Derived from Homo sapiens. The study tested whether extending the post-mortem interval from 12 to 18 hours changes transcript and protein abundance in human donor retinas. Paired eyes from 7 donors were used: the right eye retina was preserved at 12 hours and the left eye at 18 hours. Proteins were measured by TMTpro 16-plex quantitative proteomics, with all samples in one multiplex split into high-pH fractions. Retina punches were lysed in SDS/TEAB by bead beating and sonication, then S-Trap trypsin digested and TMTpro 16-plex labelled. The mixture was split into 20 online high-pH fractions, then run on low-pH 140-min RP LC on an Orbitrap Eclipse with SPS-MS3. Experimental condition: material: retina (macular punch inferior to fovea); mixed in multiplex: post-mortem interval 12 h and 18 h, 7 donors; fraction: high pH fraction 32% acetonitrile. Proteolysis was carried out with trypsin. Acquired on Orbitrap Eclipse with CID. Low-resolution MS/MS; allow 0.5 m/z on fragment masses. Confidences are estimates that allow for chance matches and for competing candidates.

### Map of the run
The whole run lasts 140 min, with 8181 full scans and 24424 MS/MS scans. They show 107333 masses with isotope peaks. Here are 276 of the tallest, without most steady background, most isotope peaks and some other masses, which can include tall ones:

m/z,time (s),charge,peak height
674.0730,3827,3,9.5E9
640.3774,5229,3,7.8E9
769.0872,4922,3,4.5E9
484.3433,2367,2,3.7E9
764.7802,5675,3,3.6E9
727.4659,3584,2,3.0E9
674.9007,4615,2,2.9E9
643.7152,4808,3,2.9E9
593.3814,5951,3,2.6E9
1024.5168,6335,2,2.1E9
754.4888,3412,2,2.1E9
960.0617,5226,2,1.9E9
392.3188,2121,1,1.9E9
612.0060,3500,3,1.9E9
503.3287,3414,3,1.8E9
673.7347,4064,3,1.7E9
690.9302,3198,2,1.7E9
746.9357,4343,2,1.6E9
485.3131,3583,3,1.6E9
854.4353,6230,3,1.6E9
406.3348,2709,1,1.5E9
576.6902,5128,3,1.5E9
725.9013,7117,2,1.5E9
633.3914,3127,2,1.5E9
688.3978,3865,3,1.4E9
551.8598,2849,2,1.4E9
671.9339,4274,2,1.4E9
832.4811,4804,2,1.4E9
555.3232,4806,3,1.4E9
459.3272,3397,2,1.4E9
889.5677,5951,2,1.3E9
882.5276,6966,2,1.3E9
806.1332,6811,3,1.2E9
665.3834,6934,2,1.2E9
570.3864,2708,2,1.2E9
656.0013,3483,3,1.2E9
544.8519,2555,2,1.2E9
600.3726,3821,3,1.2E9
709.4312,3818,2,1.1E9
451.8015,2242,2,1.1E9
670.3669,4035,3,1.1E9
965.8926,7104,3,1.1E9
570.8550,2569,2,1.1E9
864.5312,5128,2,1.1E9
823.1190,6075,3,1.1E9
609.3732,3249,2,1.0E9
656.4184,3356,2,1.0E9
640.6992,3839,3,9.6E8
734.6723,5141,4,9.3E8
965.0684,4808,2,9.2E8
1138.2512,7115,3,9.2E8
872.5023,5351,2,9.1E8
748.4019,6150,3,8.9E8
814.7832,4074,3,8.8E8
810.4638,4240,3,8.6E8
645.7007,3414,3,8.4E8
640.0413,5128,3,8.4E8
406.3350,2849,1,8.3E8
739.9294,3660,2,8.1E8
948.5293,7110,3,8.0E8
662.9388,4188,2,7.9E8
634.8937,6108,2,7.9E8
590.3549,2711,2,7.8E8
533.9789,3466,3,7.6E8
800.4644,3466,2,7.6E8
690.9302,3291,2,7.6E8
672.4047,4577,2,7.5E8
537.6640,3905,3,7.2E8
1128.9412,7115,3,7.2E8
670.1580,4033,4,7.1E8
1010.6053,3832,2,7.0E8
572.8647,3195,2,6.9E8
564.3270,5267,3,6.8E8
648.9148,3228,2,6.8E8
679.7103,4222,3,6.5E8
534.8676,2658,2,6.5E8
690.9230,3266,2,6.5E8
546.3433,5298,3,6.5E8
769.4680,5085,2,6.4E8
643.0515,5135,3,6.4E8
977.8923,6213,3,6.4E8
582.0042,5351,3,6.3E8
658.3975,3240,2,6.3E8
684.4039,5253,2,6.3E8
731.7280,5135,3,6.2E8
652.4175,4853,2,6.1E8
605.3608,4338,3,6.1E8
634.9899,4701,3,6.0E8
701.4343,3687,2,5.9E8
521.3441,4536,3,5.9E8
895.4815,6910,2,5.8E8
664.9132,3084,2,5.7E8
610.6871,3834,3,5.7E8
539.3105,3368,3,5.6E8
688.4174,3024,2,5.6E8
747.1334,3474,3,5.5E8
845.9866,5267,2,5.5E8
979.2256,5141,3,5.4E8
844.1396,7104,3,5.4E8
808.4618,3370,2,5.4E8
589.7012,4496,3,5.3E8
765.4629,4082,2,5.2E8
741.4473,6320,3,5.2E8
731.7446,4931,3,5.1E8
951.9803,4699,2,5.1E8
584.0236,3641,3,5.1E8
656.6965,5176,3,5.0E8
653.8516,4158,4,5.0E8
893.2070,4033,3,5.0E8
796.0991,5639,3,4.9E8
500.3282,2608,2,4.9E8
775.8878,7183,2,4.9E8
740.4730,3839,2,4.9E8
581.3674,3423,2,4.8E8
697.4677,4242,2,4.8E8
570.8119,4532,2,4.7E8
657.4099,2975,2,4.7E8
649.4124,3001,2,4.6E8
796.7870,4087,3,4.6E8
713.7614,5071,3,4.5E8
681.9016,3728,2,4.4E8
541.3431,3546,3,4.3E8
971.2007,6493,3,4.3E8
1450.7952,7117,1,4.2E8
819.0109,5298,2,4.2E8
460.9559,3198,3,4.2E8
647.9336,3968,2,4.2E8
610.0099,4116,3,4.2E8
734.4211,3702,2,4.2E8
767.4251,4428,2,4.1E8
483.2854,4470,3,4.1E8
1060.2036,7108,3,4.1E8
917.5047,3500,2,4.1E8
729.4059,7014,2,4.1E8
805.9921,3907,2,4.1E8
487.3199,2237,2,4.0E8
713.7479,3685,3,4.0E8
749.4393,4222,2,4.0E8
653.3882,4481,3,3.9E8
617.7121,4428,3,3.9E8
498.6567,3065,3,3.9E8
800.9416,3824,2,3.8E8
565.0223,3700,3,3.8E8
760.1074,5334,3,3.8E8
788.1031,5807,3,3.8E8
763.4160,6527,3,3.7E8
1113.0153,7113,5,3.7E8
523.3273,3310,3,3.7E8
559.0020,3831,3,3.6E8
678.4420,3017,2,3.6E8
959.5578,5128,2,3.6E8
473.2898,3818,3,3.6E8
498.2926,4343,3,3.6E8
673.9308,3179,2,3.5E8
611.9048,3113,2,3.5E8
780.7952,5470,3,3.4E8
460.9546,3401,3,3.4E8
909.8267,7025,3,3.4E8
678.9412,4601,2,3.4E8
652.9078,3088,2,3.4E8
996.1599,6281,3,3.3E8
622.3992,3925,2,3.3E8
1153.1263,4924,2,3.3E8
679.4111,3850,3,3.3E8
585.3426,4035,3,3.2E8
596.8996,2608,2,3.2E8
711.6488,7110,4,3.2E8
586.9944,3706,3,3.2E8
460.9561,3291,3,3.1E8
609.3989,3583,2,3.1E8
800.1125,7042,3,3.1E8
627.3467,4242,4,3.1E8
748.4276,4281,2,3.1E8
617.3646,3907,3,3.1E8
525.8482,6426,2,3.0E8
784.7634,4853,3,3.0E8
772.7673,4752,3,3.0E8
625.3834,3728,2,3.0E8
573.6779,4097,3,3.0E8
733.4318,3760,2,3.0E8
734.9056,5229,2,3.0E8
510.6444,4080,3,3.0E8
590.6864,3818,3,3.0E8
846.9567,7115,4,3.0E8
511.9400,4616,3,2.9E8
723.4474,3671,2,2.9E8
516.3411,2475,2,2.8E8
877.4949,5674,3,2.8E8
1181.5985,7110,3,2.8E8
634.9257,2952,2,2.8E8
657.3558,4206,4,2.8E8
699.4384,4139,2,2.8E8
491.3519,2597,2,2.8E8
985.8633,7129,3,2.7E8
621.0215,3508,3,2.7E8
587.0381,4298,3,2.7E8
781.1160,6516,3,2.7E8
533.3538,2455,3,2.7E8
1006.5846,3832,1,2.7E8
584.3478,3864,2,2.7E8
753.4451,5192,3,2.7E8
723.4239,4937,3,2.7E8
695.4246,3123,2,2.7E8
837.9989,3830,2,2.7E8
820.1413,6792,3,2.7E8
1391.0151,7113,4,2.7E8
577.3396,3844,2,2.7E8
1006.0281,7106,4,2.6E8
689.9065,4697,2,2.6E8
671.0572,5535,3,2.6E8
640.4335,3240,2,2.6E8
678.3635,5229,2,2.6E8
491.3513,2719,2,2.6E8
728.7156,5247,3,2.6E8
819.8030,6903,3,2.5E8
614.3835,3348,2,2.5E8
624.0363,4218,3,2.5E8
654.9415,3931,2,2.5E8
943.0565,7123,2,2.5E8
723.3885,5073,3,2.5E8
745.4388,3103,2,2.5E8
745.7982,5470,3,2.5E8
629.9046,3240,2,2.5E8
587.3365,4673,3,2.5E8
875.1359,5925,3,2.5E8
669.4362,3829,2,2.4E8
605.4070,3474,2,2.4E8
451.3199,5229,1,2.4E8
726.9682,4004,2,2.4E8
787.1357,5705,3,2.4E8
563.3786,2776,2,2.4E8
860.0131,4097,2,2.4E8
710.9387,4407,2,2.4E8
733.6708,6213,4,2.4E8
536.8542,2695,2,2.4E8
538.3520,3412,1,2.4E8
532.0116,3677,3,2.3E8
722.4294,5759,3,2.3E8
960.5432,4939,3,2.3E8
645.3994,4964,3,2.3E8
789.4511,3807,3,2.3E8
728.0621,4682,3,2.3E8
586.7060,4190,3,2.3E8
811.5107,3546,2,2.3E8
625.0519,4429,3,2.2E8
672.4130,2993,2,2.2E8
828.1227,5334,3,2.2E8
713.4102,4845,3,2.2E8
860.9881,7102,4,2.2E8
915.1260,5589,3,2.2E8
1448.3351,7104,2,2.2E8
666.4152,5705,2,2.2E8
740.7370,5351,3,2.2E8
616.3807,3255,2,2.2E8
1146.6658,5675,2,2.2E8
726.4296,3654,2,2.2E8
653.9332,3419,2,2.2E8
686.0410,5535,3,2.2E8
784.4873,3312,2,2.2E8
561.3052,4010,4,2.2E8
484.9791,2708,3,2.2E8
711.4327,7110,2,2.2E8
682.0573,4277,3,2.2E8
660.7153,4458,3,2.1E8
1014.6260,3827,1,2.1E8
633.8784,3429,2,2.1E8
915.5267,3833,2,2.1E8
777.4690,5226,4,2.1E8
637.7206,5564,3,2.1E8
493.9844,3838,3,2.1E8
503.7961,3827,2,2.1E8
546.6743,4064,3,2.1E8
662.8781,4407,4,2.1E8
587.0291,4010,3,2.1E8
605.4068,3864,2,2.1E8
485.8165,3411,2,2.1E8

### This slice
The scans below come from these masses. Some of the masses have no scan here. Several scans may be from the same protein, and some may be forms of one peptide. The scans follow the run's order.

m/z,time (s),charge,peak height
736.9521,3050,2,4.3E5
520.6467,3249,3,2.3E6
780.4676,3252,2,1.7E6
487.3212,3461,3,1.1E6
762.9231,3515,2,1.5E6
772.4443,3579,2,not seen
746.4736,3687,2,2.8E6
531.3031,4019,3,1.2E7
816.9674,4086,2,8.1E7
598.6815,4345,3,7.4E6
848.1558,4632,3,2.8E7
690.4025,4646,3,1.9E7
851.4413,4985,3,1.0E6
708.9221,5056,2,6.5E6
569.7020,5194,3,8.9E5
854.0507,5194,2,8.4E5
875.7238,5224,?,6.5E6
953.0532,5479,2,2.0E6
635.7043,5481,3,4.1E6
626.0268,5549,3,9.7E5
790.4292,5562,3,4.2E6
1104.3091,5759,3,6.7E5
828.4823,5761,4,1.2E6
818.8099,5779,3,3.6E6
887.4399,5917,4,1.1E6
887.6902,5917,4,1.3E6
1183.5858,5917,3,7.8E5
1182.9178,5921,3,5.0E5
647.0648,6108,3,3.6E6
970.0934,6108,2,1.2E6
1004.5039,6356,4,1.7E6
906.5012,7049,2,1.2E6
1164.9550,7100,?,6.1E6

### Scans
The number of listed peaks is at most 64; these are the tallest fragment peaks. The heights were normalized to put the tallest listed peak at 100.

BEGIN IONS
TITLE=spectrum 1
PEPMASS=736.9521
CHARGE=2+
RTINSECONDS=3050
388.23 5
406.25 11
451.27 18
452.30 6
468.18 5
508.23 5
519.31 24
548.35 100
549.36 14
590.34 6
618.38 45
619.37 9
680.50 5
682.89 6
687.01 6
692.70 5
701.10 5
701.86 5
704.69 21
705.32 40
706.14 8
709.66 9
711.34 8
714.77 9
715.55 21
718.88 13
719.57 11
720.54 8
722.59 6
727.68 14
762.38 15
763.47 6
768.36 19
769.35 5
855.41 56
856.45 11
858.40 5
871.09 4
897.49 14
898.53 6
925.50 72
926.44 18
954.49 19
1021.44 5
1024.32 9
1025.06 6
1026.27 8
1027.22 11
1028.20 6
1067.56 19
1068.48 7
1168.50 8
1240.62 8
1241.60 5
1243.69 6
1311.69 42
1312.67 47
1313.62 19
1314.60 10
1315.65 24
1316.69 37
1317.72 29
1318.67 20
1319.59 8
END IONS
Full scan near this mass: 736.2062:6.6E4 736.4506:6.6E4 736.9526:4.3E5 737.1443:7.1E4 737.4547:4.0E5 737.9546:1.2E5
Ion assignments:
451.27,y1 +K(tmtpro)
548.35,y2 +P
855.41,y5 +YSG
954.49,y6 +V
519.31,b2 +(tmtpro)-LT
618.38,b3 +V
925.50,b6 +YSG
590.34,a3
897.49,a6
452.30,y1 M+1
549.36,y2 M+1
619.37,b3 M+1
856.45,y5 M+1
926.44,b6 M+1
Shortlist:
  (tmtpro)-LTVYSGPK(tmtpro) (75%)
  (tmtpro)-TLVYSGPK(tmtpro) (15%)
Two adjacent residues could be the other way round.
From: Integrin alpha-8 (ITGA8, P53708), if the peptide is right

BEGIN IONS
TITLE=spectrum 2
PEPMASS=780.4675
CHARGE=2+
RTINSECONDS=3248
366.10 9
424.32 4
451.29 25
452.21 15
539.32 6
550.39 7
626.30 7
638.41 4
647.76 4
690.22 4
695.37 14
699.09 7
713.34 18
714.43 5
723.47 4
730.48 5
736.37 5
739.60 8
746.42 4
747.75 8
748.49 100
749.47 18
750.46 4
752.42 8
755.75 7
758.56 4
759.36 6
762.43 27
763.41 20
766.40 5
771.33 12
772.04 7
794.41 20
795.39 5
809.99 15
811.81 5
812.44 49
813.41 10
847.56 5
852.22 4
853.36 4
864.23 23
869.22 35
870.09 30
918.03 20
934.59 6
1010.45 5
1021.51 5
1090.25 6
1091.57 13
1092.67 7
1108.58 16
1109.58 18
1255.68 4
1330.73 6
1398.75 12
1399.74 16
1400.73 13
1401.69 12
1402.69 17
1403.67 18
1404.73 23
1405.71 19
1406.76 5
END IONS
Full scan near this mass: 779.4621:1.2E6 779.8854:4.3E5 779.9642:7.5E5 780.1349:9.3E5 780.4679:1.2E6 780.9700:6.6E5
Ion assignments:
451.29,y1 +K(tmtpro)
550.39,y2 +V
748.49,y4 +PT
847.56,y5 +V
934.59,y6 +S
1021.51,y7 +S
1108.58,y8 +S
452.21,b1 +(tmtpro)-F
539.32,b2 +S
626.30,b3 +S
713.34,b4 +S
812.44,b5 +V
1010.45,b7 +PT
1109.58,b8 +V
730.48,y4-H2O
695.37,b4-H2O
794.41,b5-H2O
1091.57,b8-H2O or y8-NH3
771.33,p-H2O^2+
714.43,b4 M+1
749.47,y4 M+1
795.39,b5-H2O M+1
813.41,b5 M+1
Shortlist:
  (tmtpro)-FSSSVPTVK(tmtpro) (99%)
From: Methylmalonate-semialdehyde/malonate-semialdehyde dehydrogenase [acylating], mitochondrial (ALDH6A1, Q02252)

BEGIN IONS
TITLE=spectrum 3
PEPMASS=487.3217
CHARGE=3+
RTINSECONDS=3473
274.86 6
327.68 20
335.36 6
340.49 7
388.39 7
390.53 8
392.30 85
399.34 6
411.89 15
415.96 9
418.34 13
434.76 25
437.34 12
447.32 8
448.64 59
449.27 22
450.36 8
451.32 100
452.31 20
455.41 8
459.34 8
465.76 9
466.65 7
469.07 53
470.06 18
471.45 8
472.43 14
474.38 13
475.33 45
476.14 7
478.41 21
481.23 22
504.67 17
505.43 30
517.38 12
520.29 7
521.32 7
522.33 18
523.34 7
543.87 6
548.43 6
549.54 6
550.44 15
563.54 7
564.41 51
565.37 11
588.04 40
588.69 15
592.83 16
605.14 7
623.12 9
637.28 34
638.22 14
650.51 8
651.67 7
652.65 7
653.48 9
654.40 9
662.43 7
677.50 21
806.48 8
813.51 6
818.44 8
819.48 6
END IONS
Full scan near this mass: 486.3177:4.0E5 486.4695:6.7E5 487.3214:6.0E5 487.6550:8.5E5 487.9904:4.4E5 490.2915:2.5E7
Ion assignments:
451.32,y1 +K(tmtpro)
564.41,y2 +L
677.50,y3 +I
806.48,y4 +E
472.43,y5^2+ +H
522.33,y6^2+ +V
418.34,b1 +(tmtpro)-I
517.38,b2 +V
327.68,b3^2+ +H
392.30,b4^2+ +E
448.64,b5^2+ +I
505.43,b6^2+ +L
452.31,y1 M+1
565.37,y2 M+1
Shortlist:
  (tmtpro)-IVHEILK(tmtpro) (98%)
From: Anoctamin-2 (ANO2, Q9NQ90)

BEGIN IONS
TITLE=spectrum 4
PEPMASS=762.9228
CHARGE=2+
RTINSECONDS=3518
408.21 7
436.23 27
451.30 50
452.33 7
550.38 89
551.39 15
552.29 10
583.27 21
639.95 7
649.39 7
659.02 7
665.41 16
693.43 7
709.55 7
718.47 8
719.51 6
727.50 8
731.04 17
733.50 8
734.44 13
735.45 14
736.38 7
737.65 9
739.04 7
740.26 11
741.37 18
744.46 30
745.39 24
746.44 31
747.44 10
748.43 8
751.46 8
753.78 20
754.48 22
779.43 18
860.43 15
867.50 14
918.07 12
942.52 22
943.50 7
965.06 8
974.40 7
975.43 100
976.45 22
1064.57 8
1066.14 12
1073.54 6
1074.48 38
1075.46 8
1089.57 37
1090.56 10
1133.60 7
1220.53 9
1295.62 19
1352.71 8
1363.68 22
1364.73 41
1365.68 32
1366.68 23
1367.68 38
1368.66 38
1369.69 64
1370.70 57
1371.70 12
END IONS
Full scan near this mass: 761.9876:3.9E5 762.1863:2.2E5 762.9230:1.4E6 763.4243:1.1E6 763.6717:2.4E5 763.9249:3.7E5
Ion assignments:
451.30,y1 +K(tmtpro)
550.38,y2 +V
665.41,y3 +D
779.43,y4 +N
942.52,y5 +Y
1089.57,y6 +F
436.23,b1 +(tmtpro)-M
583.27,b2 +F
746.44,b3 +Y
860.43,b4 +N
975.43,b5 +D
1074.48,b6 +V
408.21,a1
718.47,a3
753.78,p-H2O^2+
452.33,y1 M+1
551.39,y2 M+1
747.44,b3 M+1
943.50,y5 M+1
976.45,b5 M+1
1075.46,b6 M+1
1090.56,y6 M+1
Shortlist:
  (tmtpro)-MFYNDVK(tmtpro) (99%)
From: Structural maintenance of chromosomes flexible hinge domain-containing protein 1 (SMCHD1, A6NHR9)

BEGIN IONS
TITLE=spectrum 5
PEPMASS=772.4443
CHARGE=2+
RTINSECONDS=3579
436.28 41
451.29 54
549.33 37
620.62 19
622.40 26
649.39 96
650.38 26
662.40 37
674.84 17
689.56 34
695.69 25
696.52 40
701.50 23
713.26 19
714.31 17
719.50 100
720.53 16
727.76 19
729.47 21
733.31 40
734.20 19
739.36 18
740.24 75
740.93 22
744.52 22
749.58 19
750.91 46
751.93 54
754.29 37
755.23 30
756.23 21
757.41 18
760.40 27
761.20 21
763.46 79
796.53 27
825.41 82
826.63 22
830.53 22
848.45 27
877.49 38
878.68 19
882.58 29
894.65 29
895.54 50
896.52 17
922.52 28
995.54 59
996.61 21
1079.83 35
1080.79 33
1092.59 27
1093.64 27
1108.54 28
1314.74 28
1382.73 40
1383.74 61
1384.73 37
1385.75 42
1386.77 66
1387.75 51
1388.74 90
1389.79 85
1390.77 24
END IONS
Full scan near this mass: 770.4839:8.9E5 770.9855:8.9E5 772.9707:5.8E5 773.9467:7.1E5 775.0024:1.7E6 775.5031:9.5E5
Ion assignments:
451.29,y1 +K(tmtpro)
662.40,y3 +PN
719.50,y4 +G
848.45,y5 +E
995.54,y6 +F
1108.54,y7 +I
436.28,b1 +(tmtpro)-M
549.33,b2 +I
696.52,b3 +F
825.41,b4 +E
882.58,b5 +G
763.46,p-H2O^2+
720.53,y4 M+1
996.61,y6 M+1
Shortlist:
  (tmtpro)-MIFEGPNK(tmtpro) (99%)
From: Pre-mRNA cleavage complex 2 protein Pcf11 (PCF11, O94913)

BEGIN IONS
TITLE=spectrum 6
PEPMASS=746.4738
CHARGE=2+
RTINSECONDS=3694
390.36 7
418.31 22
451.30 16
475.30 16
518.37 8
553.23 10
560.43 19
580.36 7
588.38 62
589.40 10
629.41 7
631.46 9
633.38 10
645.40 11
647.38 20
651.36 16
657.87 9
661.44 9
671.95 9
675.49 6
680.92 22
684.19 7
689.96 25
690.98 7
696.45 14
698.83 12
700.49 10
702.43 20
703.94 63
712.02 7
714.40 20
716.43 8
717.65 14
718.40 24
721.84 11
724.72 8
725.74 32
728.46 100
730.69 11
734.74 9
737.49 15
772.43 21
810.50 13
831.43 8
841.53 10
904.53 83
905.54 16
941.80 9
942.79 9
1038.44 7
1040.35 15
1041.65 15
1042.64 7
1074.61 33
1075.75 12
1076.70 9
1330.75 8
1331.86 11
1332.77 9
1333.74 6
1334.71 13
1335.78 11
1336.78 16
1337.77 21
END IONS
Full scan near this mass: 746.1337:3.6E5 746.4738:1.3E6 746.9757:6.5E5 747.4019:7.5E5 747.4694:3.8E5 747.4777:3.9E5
Ion assignments:
451.30,y1 +K(tmtpro)
580.36,y2 +E
651.36,y3 +A
904.53,y6 +PGV
1074.61,y8 +GL
418.31,b1 +(tmtpro)-I
475.30,b2 +G
588.38,b3 +L
841.53,b6 +PGV
1041.65,b8 +AE
633.38,y3-H2O
390.36,a1
560.43,a3
737.49,p-H2O^2+
589.40,b3 M+1
905.54,y6 M+1
1042.64,b8 M+1
1075.75,y8 M+1
Shortlist:
  (tmtpro)-IGLPGVAEK(tmtpro) (80%)
  none of these (20%)
From: Exosome complex component RRP46 (EXOSC5, Q9NQT4), if the peptide is right

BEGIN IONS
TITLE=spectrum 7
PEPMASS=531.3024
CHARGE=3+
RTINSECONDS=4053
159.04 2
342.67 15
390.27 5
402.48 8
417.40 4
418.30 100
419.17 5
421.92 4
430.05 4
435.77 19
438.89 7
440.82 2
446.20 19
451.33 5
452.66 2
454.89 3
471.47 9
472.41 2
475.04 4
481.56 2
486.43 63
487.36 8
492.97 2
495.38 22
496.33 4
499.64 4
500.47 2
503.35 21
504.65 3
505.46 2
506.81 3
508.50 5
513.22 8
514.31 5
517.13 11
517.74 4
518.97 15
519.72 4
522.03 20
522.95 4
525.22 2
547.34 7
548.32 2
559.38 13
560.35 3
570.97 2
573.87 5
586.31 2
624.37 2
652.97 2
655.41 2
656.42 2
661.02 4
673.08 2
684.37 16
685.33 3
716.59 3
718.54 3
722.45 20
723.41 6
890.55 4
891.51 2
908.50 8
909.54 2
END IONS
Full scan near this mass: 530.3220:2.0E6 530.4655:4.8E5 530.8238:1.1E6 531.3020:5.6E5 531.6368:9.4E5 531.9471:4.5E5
Ion assignments:
446.20,y4
559.38,y5 +I
722.45,y6 +Y
908.50,y7 +W
454.89,y7^2+
418.30,b1 +(tmtpro)-L
547.34,b2 +E
684.37,b3 +H
342.67,b3^2+
435.77,b4^2+ +W
517.13,b5^2+ +Y
573.87,b6^2+ +I
652.97,b8^2+ +TG
390.27,a1
159.04,imm. W
419.17,b1 M+1
548.32,b2 M+1
560.35,y5 M+1
685.33,b3 M+1
723.41,y6 M+1
909.54,y7 M+1
Shortlist:
  (tmtpro)-LEHWYITGLR (99%)
From: Intermembrane lipid transfer protein VPS13C (VPS13C, Q709C8)

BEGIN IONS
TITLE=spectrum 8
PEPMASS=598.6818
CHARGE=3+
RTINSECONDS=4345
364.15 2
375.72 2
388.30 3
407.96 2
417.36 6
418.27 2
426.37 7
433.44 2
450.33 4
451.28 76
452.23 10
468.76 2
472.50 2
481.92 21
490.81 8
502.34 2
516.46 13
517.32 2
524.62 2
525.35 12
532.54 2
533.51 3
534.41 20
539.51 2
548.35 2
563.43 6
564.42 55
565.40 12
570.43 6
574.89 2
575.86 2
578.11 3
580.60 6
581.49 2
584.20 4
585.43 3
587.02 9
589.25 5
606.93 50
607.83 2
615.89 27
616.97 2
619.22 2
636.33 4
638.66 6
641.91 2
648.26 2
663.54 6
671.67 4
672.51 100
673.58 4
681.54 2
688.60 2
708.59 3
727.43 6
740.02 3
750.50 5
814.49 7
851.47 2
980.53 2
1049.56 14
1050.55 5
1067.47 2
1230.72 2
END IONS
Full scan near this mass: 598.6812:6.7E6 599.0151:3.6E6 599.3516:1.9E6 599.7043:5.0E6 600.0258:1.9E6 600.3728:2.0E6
Ion assignments:
451.28,y1 +K(tmtpro)
564.42,y2 +L
727.43,y3 +Y
814.49,y4 +S
636.33,b3 +(tmtpro)-IFA
750.50,b4 +N
851.47,b5 +T
426.37,b5^2+
980.53,b6 +E
490.81,b6^2+
534.41,b7^2+ +S
1230.72,b8 +Y
672.51,b9^2+ +L
417.36,b5-H2O^2+
481.92,b6-H2O^2+
1049.56,b7-H2O
525.35,b7-H2O^2+
606.93,b8-H2O^2+
452.23,y1 M+1
Shortlist:
  (tmtpro)-IFANTESYLK(tmtpro) (99%)
From: Nuclear cap-binding protein subunit 1 (NCBP1, Q09161)

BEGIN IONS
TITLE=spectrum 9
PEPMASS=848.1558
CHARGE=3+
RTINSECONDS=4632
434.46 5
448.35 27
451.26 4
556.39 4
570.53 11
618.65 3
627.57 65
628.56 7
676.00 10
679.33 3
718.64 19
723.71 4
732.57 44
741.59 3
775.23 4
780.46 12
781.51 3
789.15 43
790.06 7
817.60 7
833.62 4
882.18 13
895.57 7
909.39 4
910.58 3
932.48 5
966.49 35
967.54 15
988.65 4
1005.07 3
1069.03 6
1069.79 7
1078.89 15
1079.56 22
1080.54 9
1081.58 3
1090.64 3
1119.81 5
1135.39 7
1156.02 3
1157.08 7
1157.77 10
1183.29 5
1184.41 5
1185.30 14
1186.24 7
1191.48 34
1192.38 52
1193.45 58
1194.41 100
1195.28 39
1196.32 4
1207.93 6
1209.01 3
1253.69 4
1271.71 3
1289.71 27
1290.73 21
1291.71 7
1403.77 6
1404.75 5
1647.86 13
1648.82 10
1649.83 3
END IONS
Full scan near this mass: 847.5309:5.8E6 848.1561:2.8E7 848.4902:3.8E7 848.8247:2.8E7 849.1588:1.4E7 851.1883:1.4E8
Ion assignments:
679.33,y5
780.46,y6 +T
909.39,y7 +E
966.49,y8 +G
1079.56,y9 +L
1289.71,y11 +PL
1403.77,y12 +N
1647.86,y14 +PF
1069.03,y16^2+ +GK(tmtpro)
895.57,b3 +(tmtpro)-TGK(tmtpro)
448.35,b3^2+
570.53,b5^2+ +PF
1253.69,b6 +N
627.57,b6^2+
676.00,b7^2+ +P
732.57,b8^2+ +L
789.15,b9^2+ +L
817.60,b10^2+ +G
882.18,b11^2+ +E
932.48,b12^2+ +T
1078.89,b14^2+ +YE
1271.71,y11-H2O
1005.07,b13-H2O^2+
781.51,y6 M+1
967.54,y8 M+1
1080.54,y9 M+1
1290.73,y11 M+1
1404.75,y12 M+1
1648.82,y14 M+1
Shortlist:
  (tmtpro)-TGK(tmtpro)PFNPLLGETYELVR (99%)
From: Oxysterol-binding protein-related protein 1 (OSBPL1A, Q9BXW6)

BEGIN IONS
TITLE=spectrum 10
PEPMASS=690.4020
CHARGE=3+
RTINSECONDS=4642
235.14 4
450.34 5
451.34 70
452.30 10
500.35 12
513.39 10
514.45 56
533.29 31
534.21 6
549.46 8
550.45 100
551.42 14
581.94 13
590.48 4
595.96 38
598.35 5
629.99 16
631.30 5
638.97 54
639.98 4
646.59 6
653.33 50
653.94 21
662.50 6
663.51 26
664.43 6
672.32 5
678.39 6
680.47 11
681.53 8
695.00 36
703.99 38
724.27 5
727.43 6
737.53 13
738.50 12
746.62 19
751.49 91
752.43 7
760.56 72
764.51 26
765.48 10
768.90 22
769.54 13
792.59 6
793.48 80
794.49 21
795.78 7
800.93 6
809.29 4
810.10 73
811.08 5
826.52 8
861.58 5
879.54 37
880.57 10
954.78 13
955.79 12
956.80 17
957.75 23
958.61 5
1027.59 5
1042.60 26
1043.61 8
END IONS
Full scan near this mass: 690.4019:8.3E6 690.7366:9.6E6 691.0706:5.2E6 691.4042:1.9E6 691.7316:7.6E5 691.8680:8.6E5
Ion assignments:
451.34,y1 +K(tmtpro)
550.45,y2 +V
663.51,y3 +L
764.51,y4 +T
879.54,y5 +D
1042.60,y6 +Y
590.48,y7^2+ +H
638.97,y8^2+ +P
768.90,y10^2+ +FL
826.52,y11^2+ +D
533.29,b2 +(tmtpro)-ID
680.47,b3 +F
793.48,b4 +L
1027.59,b6 +PH
514.45,b6^2+
595.96,b7^2+ +Y
653.33,b8^2+ +D
703.99,b9^2+ +T
760.56,b10^2+ +L
810.10,b11^2+ +V
861.58,y5-H2O
629.99,y8-H2O^2+
751.49,b10-H2O^2+
800.93,b11-H2O^2+
452.30,y1 M+1
534.21,b2 M+1
551.42,y2 M+1
664.43,y3 M+1
794.49,b4 M+1
880.57,y5 M+1
1043.61,y6 M+1
Shortlist:
  (tmtpro)-IDFLPHYDTLVK(tmtpro) (99%)
From: Structural maintenance of chromosomes flexible hinge domain-containing protein 1 (SMCHD1, A6NHR9)

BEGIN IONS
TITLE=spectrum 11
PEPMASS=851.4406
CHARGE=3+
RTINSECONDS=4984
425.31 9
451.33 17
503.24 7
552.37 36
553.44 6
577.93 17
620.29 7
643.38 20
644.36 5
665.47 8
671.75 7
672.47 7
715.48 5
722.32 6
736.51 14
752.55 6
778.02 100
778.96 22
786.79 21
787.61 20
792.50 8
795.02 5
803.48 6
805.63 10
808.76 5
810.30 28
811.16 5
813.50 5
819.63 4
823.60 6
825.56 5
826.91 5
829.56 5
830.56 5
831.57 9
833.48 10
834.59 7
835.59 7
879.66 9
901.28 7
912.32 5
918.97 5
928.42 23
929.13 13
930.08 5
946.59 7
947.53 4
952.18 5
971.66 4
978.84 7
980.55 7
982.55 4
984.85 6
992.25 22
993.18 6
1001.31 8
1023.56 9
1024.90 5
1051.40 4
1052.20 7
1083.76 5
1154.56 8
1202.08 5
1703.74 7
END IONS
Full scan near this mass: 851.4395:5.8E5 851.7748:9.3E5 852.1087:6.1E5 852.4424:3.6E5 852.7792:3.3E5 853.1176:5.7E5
Ion assignments:
451.33,y1 +K(tmtpro)
552.37,y2 +T
665.47,y3 +I
752.55,y4 +S
425.31,y5^2+ +P
980.55,y6 +M
722.32,b4
1023.56,b7 +TSL
1154.56,b8 +M
577.93,b8^2+
643.38,b9^2+ +M
671.75,b10^2+ +G
736.51,b11^2+ +E
786.79,b12^2+ +T
1703.74,b13 +M
831.57,y5-H2O
778.02,b12-H2O^2+
992.25,b16-H2O^2+
553.44,y2 M+1
Shortlist:
  (tmtpro)-AC(cam)SVTSLMMGETMPSITK(tmtpro) (99%)
From: Methylmalonate-semialdehyde/malonate-semialdehyde dehydrogenase [acylating], mitochondrial (ALDH6A1, Q02252)

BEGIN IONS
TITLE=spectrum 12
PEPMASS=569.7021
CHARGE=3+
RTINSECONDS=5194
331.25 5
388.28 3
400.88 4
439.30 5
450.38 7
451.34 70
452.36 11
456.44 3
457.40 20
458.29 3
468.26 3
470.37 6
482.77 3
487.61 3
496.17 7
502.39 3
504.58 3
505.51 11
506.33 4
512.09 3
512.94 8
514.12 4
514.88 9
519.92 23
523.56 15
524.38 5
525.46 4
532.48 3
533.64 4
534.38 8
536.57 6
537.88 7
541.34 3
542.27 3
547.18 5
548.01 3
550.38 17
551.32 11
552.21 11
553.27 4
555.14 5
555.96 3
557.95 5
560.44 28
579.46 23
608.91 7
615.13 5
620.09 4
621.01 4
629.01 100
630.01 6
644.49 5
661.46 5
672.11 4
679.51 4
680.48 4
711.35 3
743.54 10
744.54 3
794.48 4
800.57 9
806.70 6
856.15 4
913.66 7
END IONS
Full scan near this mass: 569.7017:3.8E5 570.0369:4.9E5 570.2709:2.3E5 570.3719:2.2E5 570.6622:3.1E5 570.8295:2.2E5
Ion assignments:
451.34,y1 +K(tmtpro)
550.38,y2 +V
679.51,y3 +E
794.48,y4 +D
482.77,y6^2+ +GI
644.49,b3 +(tmtpro)-LLL
743.54,b4 +V
800.57,b5 +G
913.66,b6 +I
457.40,b6^2+
514.88,b7^2+ +D
579.46,b8^2+ +E
629.01,b9^2+ +V
661.46,y3-H2O
523.56,y7-H2O^2+
452.36,y1 M+1
744.54,b4 M+1
Shortlist:
  (tmtpro)-LLLVGIDEVK(tmtpro) (99%)
From: AP-4 complex subunit beta-1 (AP4B1, Q9Y6B7)

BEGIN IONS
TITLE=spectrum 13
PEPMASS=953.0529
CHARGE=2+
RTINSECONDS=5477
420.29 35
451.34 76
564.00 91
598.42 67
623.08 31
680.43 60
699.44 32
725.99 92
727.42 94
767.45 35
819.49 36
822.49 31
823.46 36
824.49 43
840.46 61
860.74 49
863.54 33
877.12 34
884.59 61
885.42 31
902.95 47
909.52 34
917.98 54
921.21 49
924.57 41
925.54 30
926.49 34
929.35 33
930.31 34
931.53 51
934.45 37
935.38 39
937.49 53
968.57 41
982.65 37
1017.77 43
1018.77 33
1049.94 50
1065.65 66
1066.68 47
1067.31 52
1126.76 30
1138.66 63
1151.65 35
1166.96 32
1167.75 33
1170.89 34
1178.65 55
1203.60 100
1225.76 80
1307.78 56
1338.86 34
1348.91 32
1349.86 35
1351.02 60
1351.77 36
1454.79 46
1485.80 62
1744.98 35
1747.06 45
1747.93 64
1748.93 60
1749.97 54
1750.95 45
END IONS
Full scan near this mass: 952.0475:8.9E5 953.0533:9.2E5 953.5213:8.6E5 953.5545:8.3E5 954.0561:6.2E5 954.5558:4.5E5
Ion assignments:
451.34,y1 +K(tmtpro)
598.42,y2 +F
727.42,y3 +E
840.46,y4 +I
968.57,y5 +Q
1138.66,y7 +GI
1225.76,y8 +S
1338.86,y9 +L
1485.80,y10 +F
420.29,b1 +(tmtpro)-D
680.43,b3 +FL
767.45,b4 +S
824.49,b5 +G
937.49,b6 +I
1065.65,b7 +Q
1178.65,b8 +I
1307.78,b9 +E
1454.79,b10 +F
1066.68,b7 M+1
Shortlist:
  (tmtpro)-DFLSGIQIEFK(tmtpro) (99%)
From: Intermembrane lipid transfer protein VPS13C (VPS13C, Q709C8)

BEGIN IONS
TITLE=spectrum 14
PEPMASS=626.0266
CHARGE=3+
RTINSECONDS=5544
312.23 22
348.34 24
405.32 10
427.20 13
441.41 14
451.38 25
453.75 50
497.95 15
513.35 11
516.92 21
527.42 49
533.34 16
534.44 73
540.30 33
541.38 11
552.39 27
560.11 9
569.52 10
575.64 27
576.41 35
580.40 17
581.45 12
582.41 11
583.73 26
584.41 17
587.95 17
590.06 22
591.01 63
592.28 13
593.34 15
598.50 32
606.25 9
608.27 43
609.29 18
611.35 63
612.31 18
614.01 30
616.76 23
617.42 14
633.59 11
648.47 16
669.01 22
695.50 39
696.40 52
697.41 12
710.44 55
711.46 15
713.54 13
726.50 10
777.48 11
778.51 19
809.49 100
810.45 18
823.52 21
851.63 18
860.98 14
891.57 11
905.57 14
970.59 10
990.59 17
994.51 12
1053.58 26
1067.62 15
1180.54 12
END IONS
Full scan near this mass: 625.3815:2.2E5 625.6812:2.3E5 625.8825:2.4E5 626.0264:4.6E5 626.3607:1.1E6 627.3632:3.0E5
Ion assignments:
312.23,y2 +HR
427.20,y3 +D
540.30,y4 +L
611.35,y5 +A
710.44,y6 +V
823.52,y7 +L
970.59,y8 +F
1067.62,y9 +P
534.44,y9^2+
591.01,y10^2+ +L
696.40,b3 +(tmtpro)-VYE
809.49,b4 +L
453.75,b5^2+ +P
1053.58,b6 +F
527.42,b6^2+
633.59,b8^2+ +LV
669.01,b9^2+ +A
851.63,b12^2+ +LDH
593.34,y5-H2O
541.38,y4 M+1
612.31,y5 M+1
697.41,b3 M+1
711.46,y6 M+1
810.45,b4 M+1
Shortlist:
  (tmtpro)-VYELPFLVALDHR (99%)
From: Diacylglycerol lipase-beta (DAGLB, Q8NCG7)

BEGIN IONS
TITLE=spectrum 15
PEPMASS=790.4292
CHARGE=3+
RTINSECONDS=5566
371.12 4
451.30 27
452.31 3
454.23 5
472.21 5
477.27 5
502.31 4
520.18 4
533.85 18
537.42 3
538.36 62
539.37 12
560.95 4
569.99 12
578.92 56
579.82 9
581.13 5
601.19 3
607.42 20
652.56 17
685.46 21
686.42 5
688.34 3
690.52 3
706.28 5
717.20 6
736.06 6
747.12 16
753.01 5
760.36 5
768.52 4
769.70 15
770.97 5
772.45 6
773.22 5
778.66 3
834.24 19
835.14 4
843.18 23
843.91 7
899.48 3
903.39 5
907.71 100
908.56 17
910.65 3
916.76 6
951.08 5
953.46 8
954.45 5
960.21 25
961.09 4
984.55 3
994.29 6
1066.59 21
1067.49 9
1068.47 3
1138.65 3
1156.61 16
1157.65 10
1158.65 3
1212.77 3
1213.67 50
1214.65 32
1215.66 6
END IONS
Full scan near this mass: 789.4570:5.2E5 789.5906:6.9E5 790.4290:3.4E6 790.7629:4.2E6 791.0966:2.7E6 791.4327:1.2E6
Ion assignments:
451.30,y1 +K(tmtpro)
538.36,y2 +S
685.46,y3 +F
899.48,y5 +LT
1156.61,y7 +PC(cam)
578.92,y7^2+
652.56,y8^2+ +F
953.46,b5
1066.59,b6 +I
533.85,b6^2+
1213.67,b7 +F
607.42,b7^2+
736.06,b9^2+ +PC(cam)
843.18,b11^2+ +LT
960.21,b13^2+ +FS
768.52,y4-H2O
1138.65,y7-H2O
569.99,y7-H2O^2+
907.71,b12-H2O^2+
452.31,y1 M+1
539.37,y2 M+1
686.42,y3 M+1
954.45,b5 M+1
1067.49,b6 M+1
1157.65,y7 M+1
1214.65,b7 M+1
Shortlist:
  (tmtpro)-IYQEDIFPC(cam)LTFSK(tmtpro) (99%)
From: Rab-3A-interacting protein (RAB3IP, Q96QF0)

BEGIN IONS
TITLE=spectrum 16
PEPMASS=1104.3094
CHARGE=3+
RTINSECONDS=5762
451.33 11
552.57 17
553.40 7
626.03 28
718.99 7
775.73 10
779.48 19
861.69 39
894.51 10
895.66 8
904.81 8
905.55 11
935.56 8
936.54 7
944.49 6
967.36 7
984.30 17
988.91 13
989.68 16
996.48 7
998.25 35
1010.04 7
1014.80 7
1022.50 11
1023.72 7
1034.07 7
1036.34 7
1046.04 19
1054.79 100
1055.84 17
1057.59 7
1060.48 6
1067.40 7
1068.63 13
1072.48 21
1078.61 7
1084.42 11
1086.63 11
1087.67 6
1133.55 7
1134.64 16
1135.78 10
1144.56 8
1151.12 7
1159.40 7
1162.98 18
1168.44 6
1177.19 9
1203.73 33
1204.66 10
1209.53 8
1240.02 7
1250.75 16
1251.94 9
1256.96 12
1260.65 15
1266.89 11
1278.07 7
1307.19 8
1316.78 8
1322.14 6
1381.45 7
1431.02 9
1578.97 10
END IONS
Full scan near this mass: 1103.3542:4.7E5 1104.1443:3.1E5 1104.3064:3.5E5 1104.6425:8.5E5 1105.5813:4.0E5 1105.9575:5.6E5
Ion assignments:
451.33,y1 +K(tmtpro)
779.48,y4 +NLT
894.51,y5 +D
1203.73,y8 +VPL
1316.78,y9 +I
935.56,b3 +(tmtpro)-K(tmtpro)VV
1250.75,b6 +SLN(deam)
626.03,b6^2+
718.99,b8^2+ +GE
775.73,b9^2+ +L
861.69,b11^2+ +GD
998.25,b13^2+ +SW
1054.79,b14^2+ +I
1209.53,b17^2+ +VPL
1266.89,b18^2+ +D
1431.02,b21^2+ +NLT
1086.63,y7-H2O
1578.97,a10
1046.04,b14-NH3^2+ or b14-H2O^2+
1204.66,y8 M+1
1251.94,b6 M+1
Shortlist:
  (tmtpro)-K(tmtpro)VVSLN(deam)GELGDSWIVPLDNLTK(tmtpro) (95%)
From: Podocalyxin (PODXL, O00592)

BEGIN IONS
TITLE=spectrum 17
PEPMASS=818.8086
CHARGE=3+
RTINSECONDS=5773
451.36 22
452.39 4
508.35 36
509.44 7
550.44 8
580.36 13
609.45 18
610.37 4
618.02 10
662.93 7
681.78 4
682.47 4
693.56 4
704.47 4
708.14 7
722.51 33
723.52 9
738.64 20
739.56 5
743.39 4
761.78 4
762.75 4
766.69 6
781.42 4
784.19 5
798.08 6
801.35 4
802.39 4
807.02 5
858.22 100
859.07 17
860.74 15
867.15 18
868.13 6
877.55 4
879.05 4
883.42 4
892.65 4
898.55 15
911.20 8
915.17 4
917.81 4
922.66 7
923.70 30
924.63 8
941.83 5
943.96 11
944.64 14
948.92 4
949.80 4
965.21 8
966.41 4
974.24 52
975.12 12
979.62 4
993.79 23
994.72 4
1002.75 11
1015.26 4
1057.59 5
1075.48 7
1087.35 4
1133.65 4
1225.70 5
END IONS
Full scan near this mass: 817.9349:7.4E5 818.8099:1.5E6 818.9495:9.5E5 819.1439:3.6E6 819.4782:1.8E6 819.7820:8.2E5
Ion assignments:
451.36,y1 +K(tmtpro)
508.35,y2 +G
609.45,y3 +T
722.51,y4 +L
922.66,y6 +TV
979.62,y7 +G
877.55,b5
618.02,b8^2+ +EDL
738.64,b10^2+ +QI
867.15,b13^2+ +GTV
923.70,b14^2+ +L
974.24,b15^2+ +T
1002.75,b16^2+ +G
704.47,y4-H2O
858.22,b13-H2O^2+
965.21,b15-H2O^2+
993.79,b16-H2O^2+
452.39,y1 M+1
509.44,y2 M+1
610.37,y3 M+1
723.52,y4 M+1
Shortlist:
  (tmtpro)-SIVC(cam)LEDLQIGTVLTGK(tmtpro) (99%)
From: S1 RNA-binding domain-containing protein 1 (SRBD1, Q8N5C6)

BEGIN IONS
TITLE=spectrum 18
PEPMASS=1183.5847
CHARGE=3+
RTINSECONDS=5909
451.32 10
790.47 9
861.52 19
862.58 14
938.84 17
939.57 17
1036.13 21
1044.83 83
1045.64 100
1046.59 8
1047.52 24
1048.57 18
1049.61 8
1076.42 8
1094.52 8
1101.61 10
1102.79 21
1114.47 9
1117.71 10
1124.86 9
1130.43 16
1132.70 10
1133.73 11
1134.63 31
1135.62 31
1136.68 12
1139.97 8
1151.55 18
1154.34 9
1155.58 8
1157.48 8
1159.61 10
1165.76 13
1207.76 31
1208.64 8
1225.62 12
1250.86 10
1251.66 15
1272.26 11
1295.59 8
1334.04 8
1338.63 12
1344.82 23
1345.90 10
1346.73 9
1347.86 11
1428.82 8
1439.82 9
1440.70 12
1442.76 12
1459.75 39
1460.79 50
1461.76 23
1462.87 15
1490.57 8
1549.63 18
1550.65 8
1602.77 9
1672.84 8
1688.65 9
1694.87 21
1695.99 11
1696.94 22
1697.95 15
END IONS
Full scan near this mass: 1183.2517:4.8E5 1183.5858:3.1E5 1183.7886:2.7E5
Ion assignments:
451.32,y1 +K(tmtpro)
1295.59,y8
1439.82,y10 +SG
1602.77,y11 +Y
1044.83,y15^2+
1250.86,y19^2+
1428.82,y22^2+ +VAW
790.47,b4
861.52,b5 +A
1047.52,b6 +W
1134.63,b7 +S
1344.82,b9 +PL
1459.75,b10 +D
1045.64,b15-H2O^2+
1117.71,b17-H2O^2+
1048.57,b6 M+1
1345.90,b9 M+1
Shortlist:
  (tmtpro)-LLC(cam)VAWSPLDPDC(cam)IYSGADDFC(cam)VHK(tmtpro) at M+2 (99%)
From: Gem-associated protein 5 (GEMIN5, Q8TEQ6)

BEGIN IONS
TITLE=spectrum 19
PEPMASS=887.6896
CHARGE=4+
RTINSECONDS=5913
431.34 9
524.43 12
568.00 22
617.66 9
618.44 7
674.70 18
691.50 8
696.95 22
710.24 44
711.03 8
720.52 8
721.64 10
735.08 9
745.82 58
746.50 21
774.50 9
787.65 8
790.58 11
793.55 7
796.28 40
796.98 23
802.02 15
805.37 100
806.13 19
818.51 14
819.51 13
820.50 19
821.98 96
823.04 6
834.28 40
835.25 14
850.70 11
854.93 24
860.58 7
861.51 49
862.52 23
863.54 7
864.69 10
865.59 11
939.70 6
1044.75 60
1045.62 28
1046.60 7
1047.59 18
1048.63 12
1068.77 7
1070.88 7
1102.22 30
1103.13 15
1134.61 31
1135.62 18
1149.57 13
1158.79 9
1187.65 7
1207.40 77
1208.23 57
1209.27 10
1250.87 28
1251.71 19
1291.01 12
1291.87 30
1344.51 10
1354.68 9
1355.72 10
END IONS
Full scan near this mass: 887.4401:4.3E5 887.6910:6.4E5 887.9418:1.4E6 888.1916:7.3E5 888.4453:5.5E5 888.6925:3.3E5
Ion assignments:
720.52,y10^2+
802.02,y11^2+ +Y
1044.75,y15^2+
696.95,y15^3+
1102.22,y16^2+ +D
1158.79,y17^2+ +L
1207.40,y18^2+ +P
805.37,y18^3+
1250.87,y19^2+ +S
834.28,y19^3+
691.50,b3 +(tmtpro)-LLC(cam)
790.58,b4 +V
861.51,b5 +A
1047.59,b6 +W
1134.61,b7 +S
862.52,b5 M+1
1048.63,b6 M+1
1135.62,b7 M+1
Shortlist:
  (tmtpro)-LLC(cam)VAWSPLDPDC(cam)IYSGADDFC(cam)VHK(tmtpro) at M+1 (85%)
  none of these (15%)
From: Gem-associated protein 5 (GEMIN5, Q8TEQ6)

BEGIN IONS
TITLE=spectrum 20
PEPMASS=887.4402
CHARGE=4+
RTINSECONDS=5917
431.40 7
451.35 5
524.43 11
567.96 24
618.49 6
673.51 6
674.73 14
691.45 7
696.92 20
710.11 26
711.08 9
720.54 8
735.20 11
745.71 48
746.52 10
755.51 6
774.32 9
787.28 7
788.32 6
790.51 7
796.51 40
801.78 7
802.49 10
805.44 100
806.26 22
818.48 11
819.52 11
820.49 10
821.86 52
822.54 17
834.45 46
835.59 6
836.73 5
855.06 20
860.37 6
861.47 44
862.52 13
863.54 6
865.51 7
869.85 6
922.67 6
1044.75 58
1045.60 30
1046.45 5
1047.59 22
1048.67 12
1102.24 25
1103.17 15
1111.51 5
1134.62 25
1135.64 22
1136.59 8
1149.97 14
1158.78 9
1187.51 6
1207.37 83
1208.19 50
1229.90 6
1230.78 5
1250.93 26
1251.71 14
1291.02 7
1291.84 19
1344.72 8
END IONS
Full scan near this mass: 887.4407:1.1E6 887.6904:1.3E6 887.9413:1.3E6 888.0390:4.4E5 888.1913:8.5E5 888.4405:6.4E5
Ion assignments:
451.35,y1 +K(tmtpro)
720.54,y10^2+
801.78,y11^2+ +Y
1044.75,y15^2+
696.92,y15^3+
1102.24,y16^2+ +D
735.20,y16^3+
1158.78,y17^2+ +L
1207.37,y18^2+ +P
805.44,y18^3+
1250.93,y19^2+ +S
834.45,y19^3+
691.45,b3 +(tmtpro)-LLC(cam)
790.51,b4 +V
861.47,b5 +A
1047.59,b6 +W
524.43,b6^2+
1134.62,b7 +S
567.96,b7^2+
1344.72,b9 +PL
862.52,b5 M+1
1048.67,b6 M+1
1135.64,b7 M+1
Shortlist:
  (tmtpro)-LLC(cam)VAWSPLDPDC(cam)IYSGADDFC(cam)VHK(tmtpro) (90%)
From: Gem-associated protein 5 (GEMIN5, Q8TEQ6)

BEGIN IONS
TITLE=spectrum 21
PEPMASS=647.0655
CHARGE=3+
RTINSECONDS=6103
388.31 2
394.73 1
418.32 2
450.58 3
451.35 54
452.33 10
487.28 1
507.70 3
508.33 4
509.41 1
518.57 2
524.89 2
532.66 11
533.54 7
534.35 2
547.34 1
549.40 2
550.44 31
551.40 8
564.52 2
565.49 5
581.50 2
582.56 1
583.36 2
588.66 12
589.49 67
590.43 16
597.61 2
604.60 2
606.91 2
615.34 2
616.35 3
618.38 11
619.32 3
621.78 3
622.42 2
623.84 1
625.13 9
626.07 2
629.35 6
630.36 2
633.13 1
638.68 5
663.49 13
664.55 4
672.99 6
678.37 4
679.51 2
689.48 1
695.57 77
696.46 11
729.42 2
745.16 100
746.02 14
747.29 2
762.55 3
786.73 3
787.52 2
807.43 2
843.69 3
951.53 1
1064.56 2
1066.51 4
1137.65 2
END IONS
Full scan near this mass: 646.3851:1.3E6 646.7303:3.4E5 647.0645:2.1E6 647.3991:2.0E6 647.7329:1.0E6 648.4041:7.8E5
Ion assignments:
451.35,y1 +K(tmtpro)
550.44,y2 +V
663.49,y3 +L
762.55,y4 +V
625.13,y8^2+
532.66,b7^2+
589.49,b8^2+ +L
695.57,b10^2+ +VL
745.16,b11^2+ +V
452.33,y1 M+1
551.40,y2 M+1
664.55,y3 M+1
Shortlist:
  (tmtpro)-ISGEIMELVLVK(tmtpro) (99%)
From: Intermembrane lipid transfer protein VPS13C (VPS13C, Q709C8)

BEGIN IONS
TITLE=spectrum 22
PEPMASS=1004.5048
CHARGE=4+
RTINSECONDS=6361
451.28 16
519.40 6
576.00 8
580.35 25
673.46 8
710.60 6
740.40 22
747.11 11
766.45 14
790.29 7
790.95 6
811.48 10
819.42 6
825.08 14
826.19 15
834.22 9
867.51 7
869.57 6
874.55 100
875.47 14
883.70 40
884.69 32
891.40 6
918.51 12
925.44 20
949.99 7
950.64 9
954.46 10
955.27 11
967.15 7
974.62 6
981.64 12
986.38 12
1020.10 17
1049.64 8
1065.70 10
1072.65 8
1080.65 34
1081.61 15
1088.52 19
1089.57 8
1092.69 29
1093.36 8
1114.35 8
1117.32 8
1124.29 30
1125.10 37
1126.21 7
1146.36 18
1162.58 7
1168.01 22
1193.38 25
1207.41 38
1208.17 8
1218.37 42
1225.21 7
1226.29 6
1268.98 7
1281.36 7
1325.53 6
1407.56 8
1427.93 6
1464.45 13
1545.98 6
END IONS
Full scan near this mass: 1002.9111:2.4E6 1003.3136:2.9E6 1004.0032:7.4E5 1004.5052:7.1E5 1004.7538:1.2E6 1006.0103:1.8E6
Ion assignments:
451.28,y1 +K(tmtpro)
580.35,y2 +E
740.40,y3 +C(cam)
811.48,y4 +A
925.44,y5 +N
1088.52,y6 +Y
1218.37,y19^2+
673.46,b9^2+
747.11,b10^2+ +F
834.22,b12^2+ +SS
883.70,b13^2+ +V
981.64,b15^2+ +PV
1124.29,b18^2+ +SVV
1168.01,b19^2+ +S
1225.21,b20^2+ +D
1407.56,b23^2+ +SYD
1464.45,b24^2+ +I
1545.98,b25^2+ +Y
1065.70,b17-H2O^2+
1089.57,y6 M+1
Shortlist:
  (tmtpro)-DAFEHIVTQFSSVPVSVVSDSYDIYNAC(cam)EK(tmtpro) (99%)
From: Nicotinamide phosphoribosyltransferase (NAMPT, P43490)

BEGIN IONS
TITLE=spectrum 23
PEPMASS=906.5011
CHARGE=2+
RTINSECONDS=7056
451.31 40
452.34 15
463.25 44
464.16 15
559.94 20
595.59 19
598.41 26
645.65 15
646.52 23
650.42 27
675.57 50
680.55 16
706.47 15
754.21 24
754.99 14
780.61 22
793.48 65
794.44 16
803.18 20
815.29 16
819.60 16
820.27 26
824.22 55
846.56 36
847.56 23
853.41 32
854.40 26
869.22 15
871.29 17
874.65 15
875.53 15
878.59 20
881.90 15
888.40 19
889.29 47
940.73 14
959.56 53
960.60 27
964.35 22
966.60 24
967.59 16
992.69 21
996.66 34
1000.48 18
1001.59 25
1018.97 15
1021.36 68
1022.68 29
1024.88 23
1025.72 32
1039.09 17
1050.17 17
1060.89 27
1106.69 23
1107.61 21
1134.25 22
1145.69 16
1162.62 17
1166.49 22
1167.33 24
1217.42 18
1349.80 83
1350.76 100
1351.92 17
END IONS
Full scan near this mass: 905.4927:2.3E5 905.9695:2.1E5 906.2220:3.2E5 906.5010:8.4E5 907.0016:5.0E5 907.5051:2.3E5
Ion assignments:
463.25,y4
706.47,y6 +NE
853.41,y7 +F
966.60,y8 +I
1162.62,y10 +PV
650.42,b3 +(tmtpro)-ITM
846.56,b5 +PV
959.56,b6 +I
1106.69,b7 +F
1349.80,b9 +NE
464.16,y4 M+1
847.56,b5 M+1
960.60,b6 M+1
967.59,y8 M+1
Shortlist:
  (tmtpro)-ITMPVIFNEPLSF (80%)
  none of these (20%)
From: Oxysterol-binding protein-related protein 1 (OSBPL1A, Q9BXW6), if the peptide is right

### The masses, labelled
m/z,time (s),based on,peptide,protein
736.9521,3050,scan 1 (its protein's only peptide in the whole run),(tmtpro)-LTVYSGPK(tmtpro) (uncertain),"ITGA8, if the peptide is right (rests on one peptide)"
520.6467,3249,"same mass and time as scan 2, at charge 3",(tmtpro)-FSSSVPTVK(tmtpro),ALDH6A1
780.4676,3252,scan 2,(tmtpro)-FSSSVPTVK(tmtpro),ALDH6A1
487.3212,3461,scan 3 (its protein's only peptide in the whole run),(tmtpro)-IVHEILK(tmtpro),ANO2 (rests on one peptide)
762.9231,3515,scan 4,(tmtpro)-MFYNDVK(tmtpro),SMCHD1
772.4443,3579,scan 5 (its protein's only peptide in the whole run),(tmtpro)-MIFEGPNK(tmtpro),PCF11 (rests on one peptide)
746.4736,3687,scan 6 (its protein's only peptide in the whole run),(tmtpro)-IGLPGVAEK(tmtpro) (uncertain),"EXOSC5, if the peptide is right (rests on one peptide)"
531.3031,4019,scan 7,(tmtpro)-LEHWYITGLR,VPS13C
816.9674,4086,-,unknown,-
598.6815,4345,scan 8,(tmtpro)-IFANTESYLK(tmtpro),NCBP1
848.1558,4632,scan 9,(tmtpro)-TGK(tmtpro)PFNPLLGETYELVR,OSBPL1A
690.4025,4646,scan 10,(tmtpro)-IDFLPHYDTLVK(tmtpro),SMCHD1
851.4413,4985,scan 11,(tmtpro)-AC(cam)SVTSLMMGETMPSITK(tmtpro),ALDH6A1
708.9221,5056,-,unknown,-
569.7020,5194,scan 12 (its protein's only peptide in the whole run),(tmtpro)-LLLVGIDEVK(tmtpro),AP4B1 (rests on one peptide)
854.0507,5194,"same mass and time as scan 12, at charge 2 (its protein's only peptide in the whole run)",(tmtpro)-LLLVGIDEVK(tmtpro),AP4B1 (rests on one peptide)
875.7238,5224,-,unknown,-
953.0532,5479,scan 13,(tmtpro)-DFLSGIQIEFK(tmtpro),VPS13C
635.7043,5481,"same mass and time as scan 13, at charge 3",(tmtpro)-DFLSGIQIEFK(tmtpro),VPS13C
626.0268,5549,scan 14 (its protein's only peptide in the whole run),(tmtpro)-VYELPFLVALDHR,DAGLB (rests on one peptide)
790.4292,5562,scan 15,(tmtpro)-IYQEDIFPC(cam)LTFSK(tmtpro),RAB3IP
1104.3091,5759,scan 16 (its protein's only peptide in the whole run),(tmtpro)-K(tmtpro)VVSLN(deam)GELGDSWIVPLDNLTK(tmtpro),PODXL (rests on one peptide)
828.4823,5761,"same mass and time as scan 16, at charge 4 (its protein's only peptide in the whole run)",(tmtpro)-K(tmtpro)VVSLN(deam)GELGDSWIVPLDNLTK(tmtpro),PODXL (rests on one peptide)
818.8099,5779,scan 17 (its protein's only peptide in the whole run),(tmtpro)-SIVC(cam)LEDLQIGTVLTGK(tmtpro),SRBD1 (rests on one peptide)
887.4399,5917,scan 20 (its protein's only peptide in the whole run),(tmtpro)-LLC(cam)VAWSPLDPDC(cam)IYSGADDFC(cam)VHK(tmtpro),GEMIN5 (rests on one peptide)
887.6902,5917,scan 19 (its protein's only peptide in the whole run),(tmtpro)-LLC(cam)VAWSPLDPDC(cam)IYSGADDFC(cam)VHK(tmtpro) at M+1,GEMIN5 (rests on one peptide)
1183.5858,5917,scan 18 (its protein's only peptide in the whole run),(tmtpro)-LLC(cam)VAWSPLDPDC(cam)IYSGADDFC(cam)VHK(tmtpro) at M+2,GEMIN5 (rests on one peptide)
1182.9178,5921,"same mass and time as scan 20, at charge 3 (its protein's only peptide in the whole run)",(tmtpro)-LLC(cam)VAWSPLDPDC(cam)IYSGADDFC(cam)VHK(tmtpro),GEMIN5 (rests on one peptide)
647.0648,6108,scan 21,(tmtpro)-ISGEIMELVLVK(tmtpro),VPS13C
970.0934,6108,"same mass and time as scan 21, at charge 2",(tmtpro)-ISGEIMELVLVK(tmtpro),VPS13C
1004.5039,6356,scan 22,(tmtpro)-DAFEHIVTQFSSVPVSVVSDSYDIYNAC(cam)EK(tmtpro),NAMPT
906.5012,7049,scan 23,(tmtpro)-ITMPVIFNEPLSF (uncertain),"OSBPL1A, if the peptide is right"
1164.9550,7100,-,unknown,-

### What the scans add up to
- Scans 2 and 11: 2 peptides of Methylmalonate-semialdehyde/malonate-semialdehyde dehydrogenase [acylating], mitochondrial (ALDH6A1, Q02252). These scans cover residues 33-41 and 148-165 of its 535 residues.
- Scans 4 and 10: 2 peptides of Structural maintenance of chromosomes flexible hinge domain-containing protein 1 (SMCHD1, A6NHR9). These scans cover residues 115-126 and 1612-1618 of its 2005 residues.
- Scans 7, 13 and 21: 3 peptides of Intermembrane lipid transfer protein VPS13C (VPS13C, Q709C8). These scans cover residues 579-588, 2706-2717 and 3182-3192 of its 3753 residues.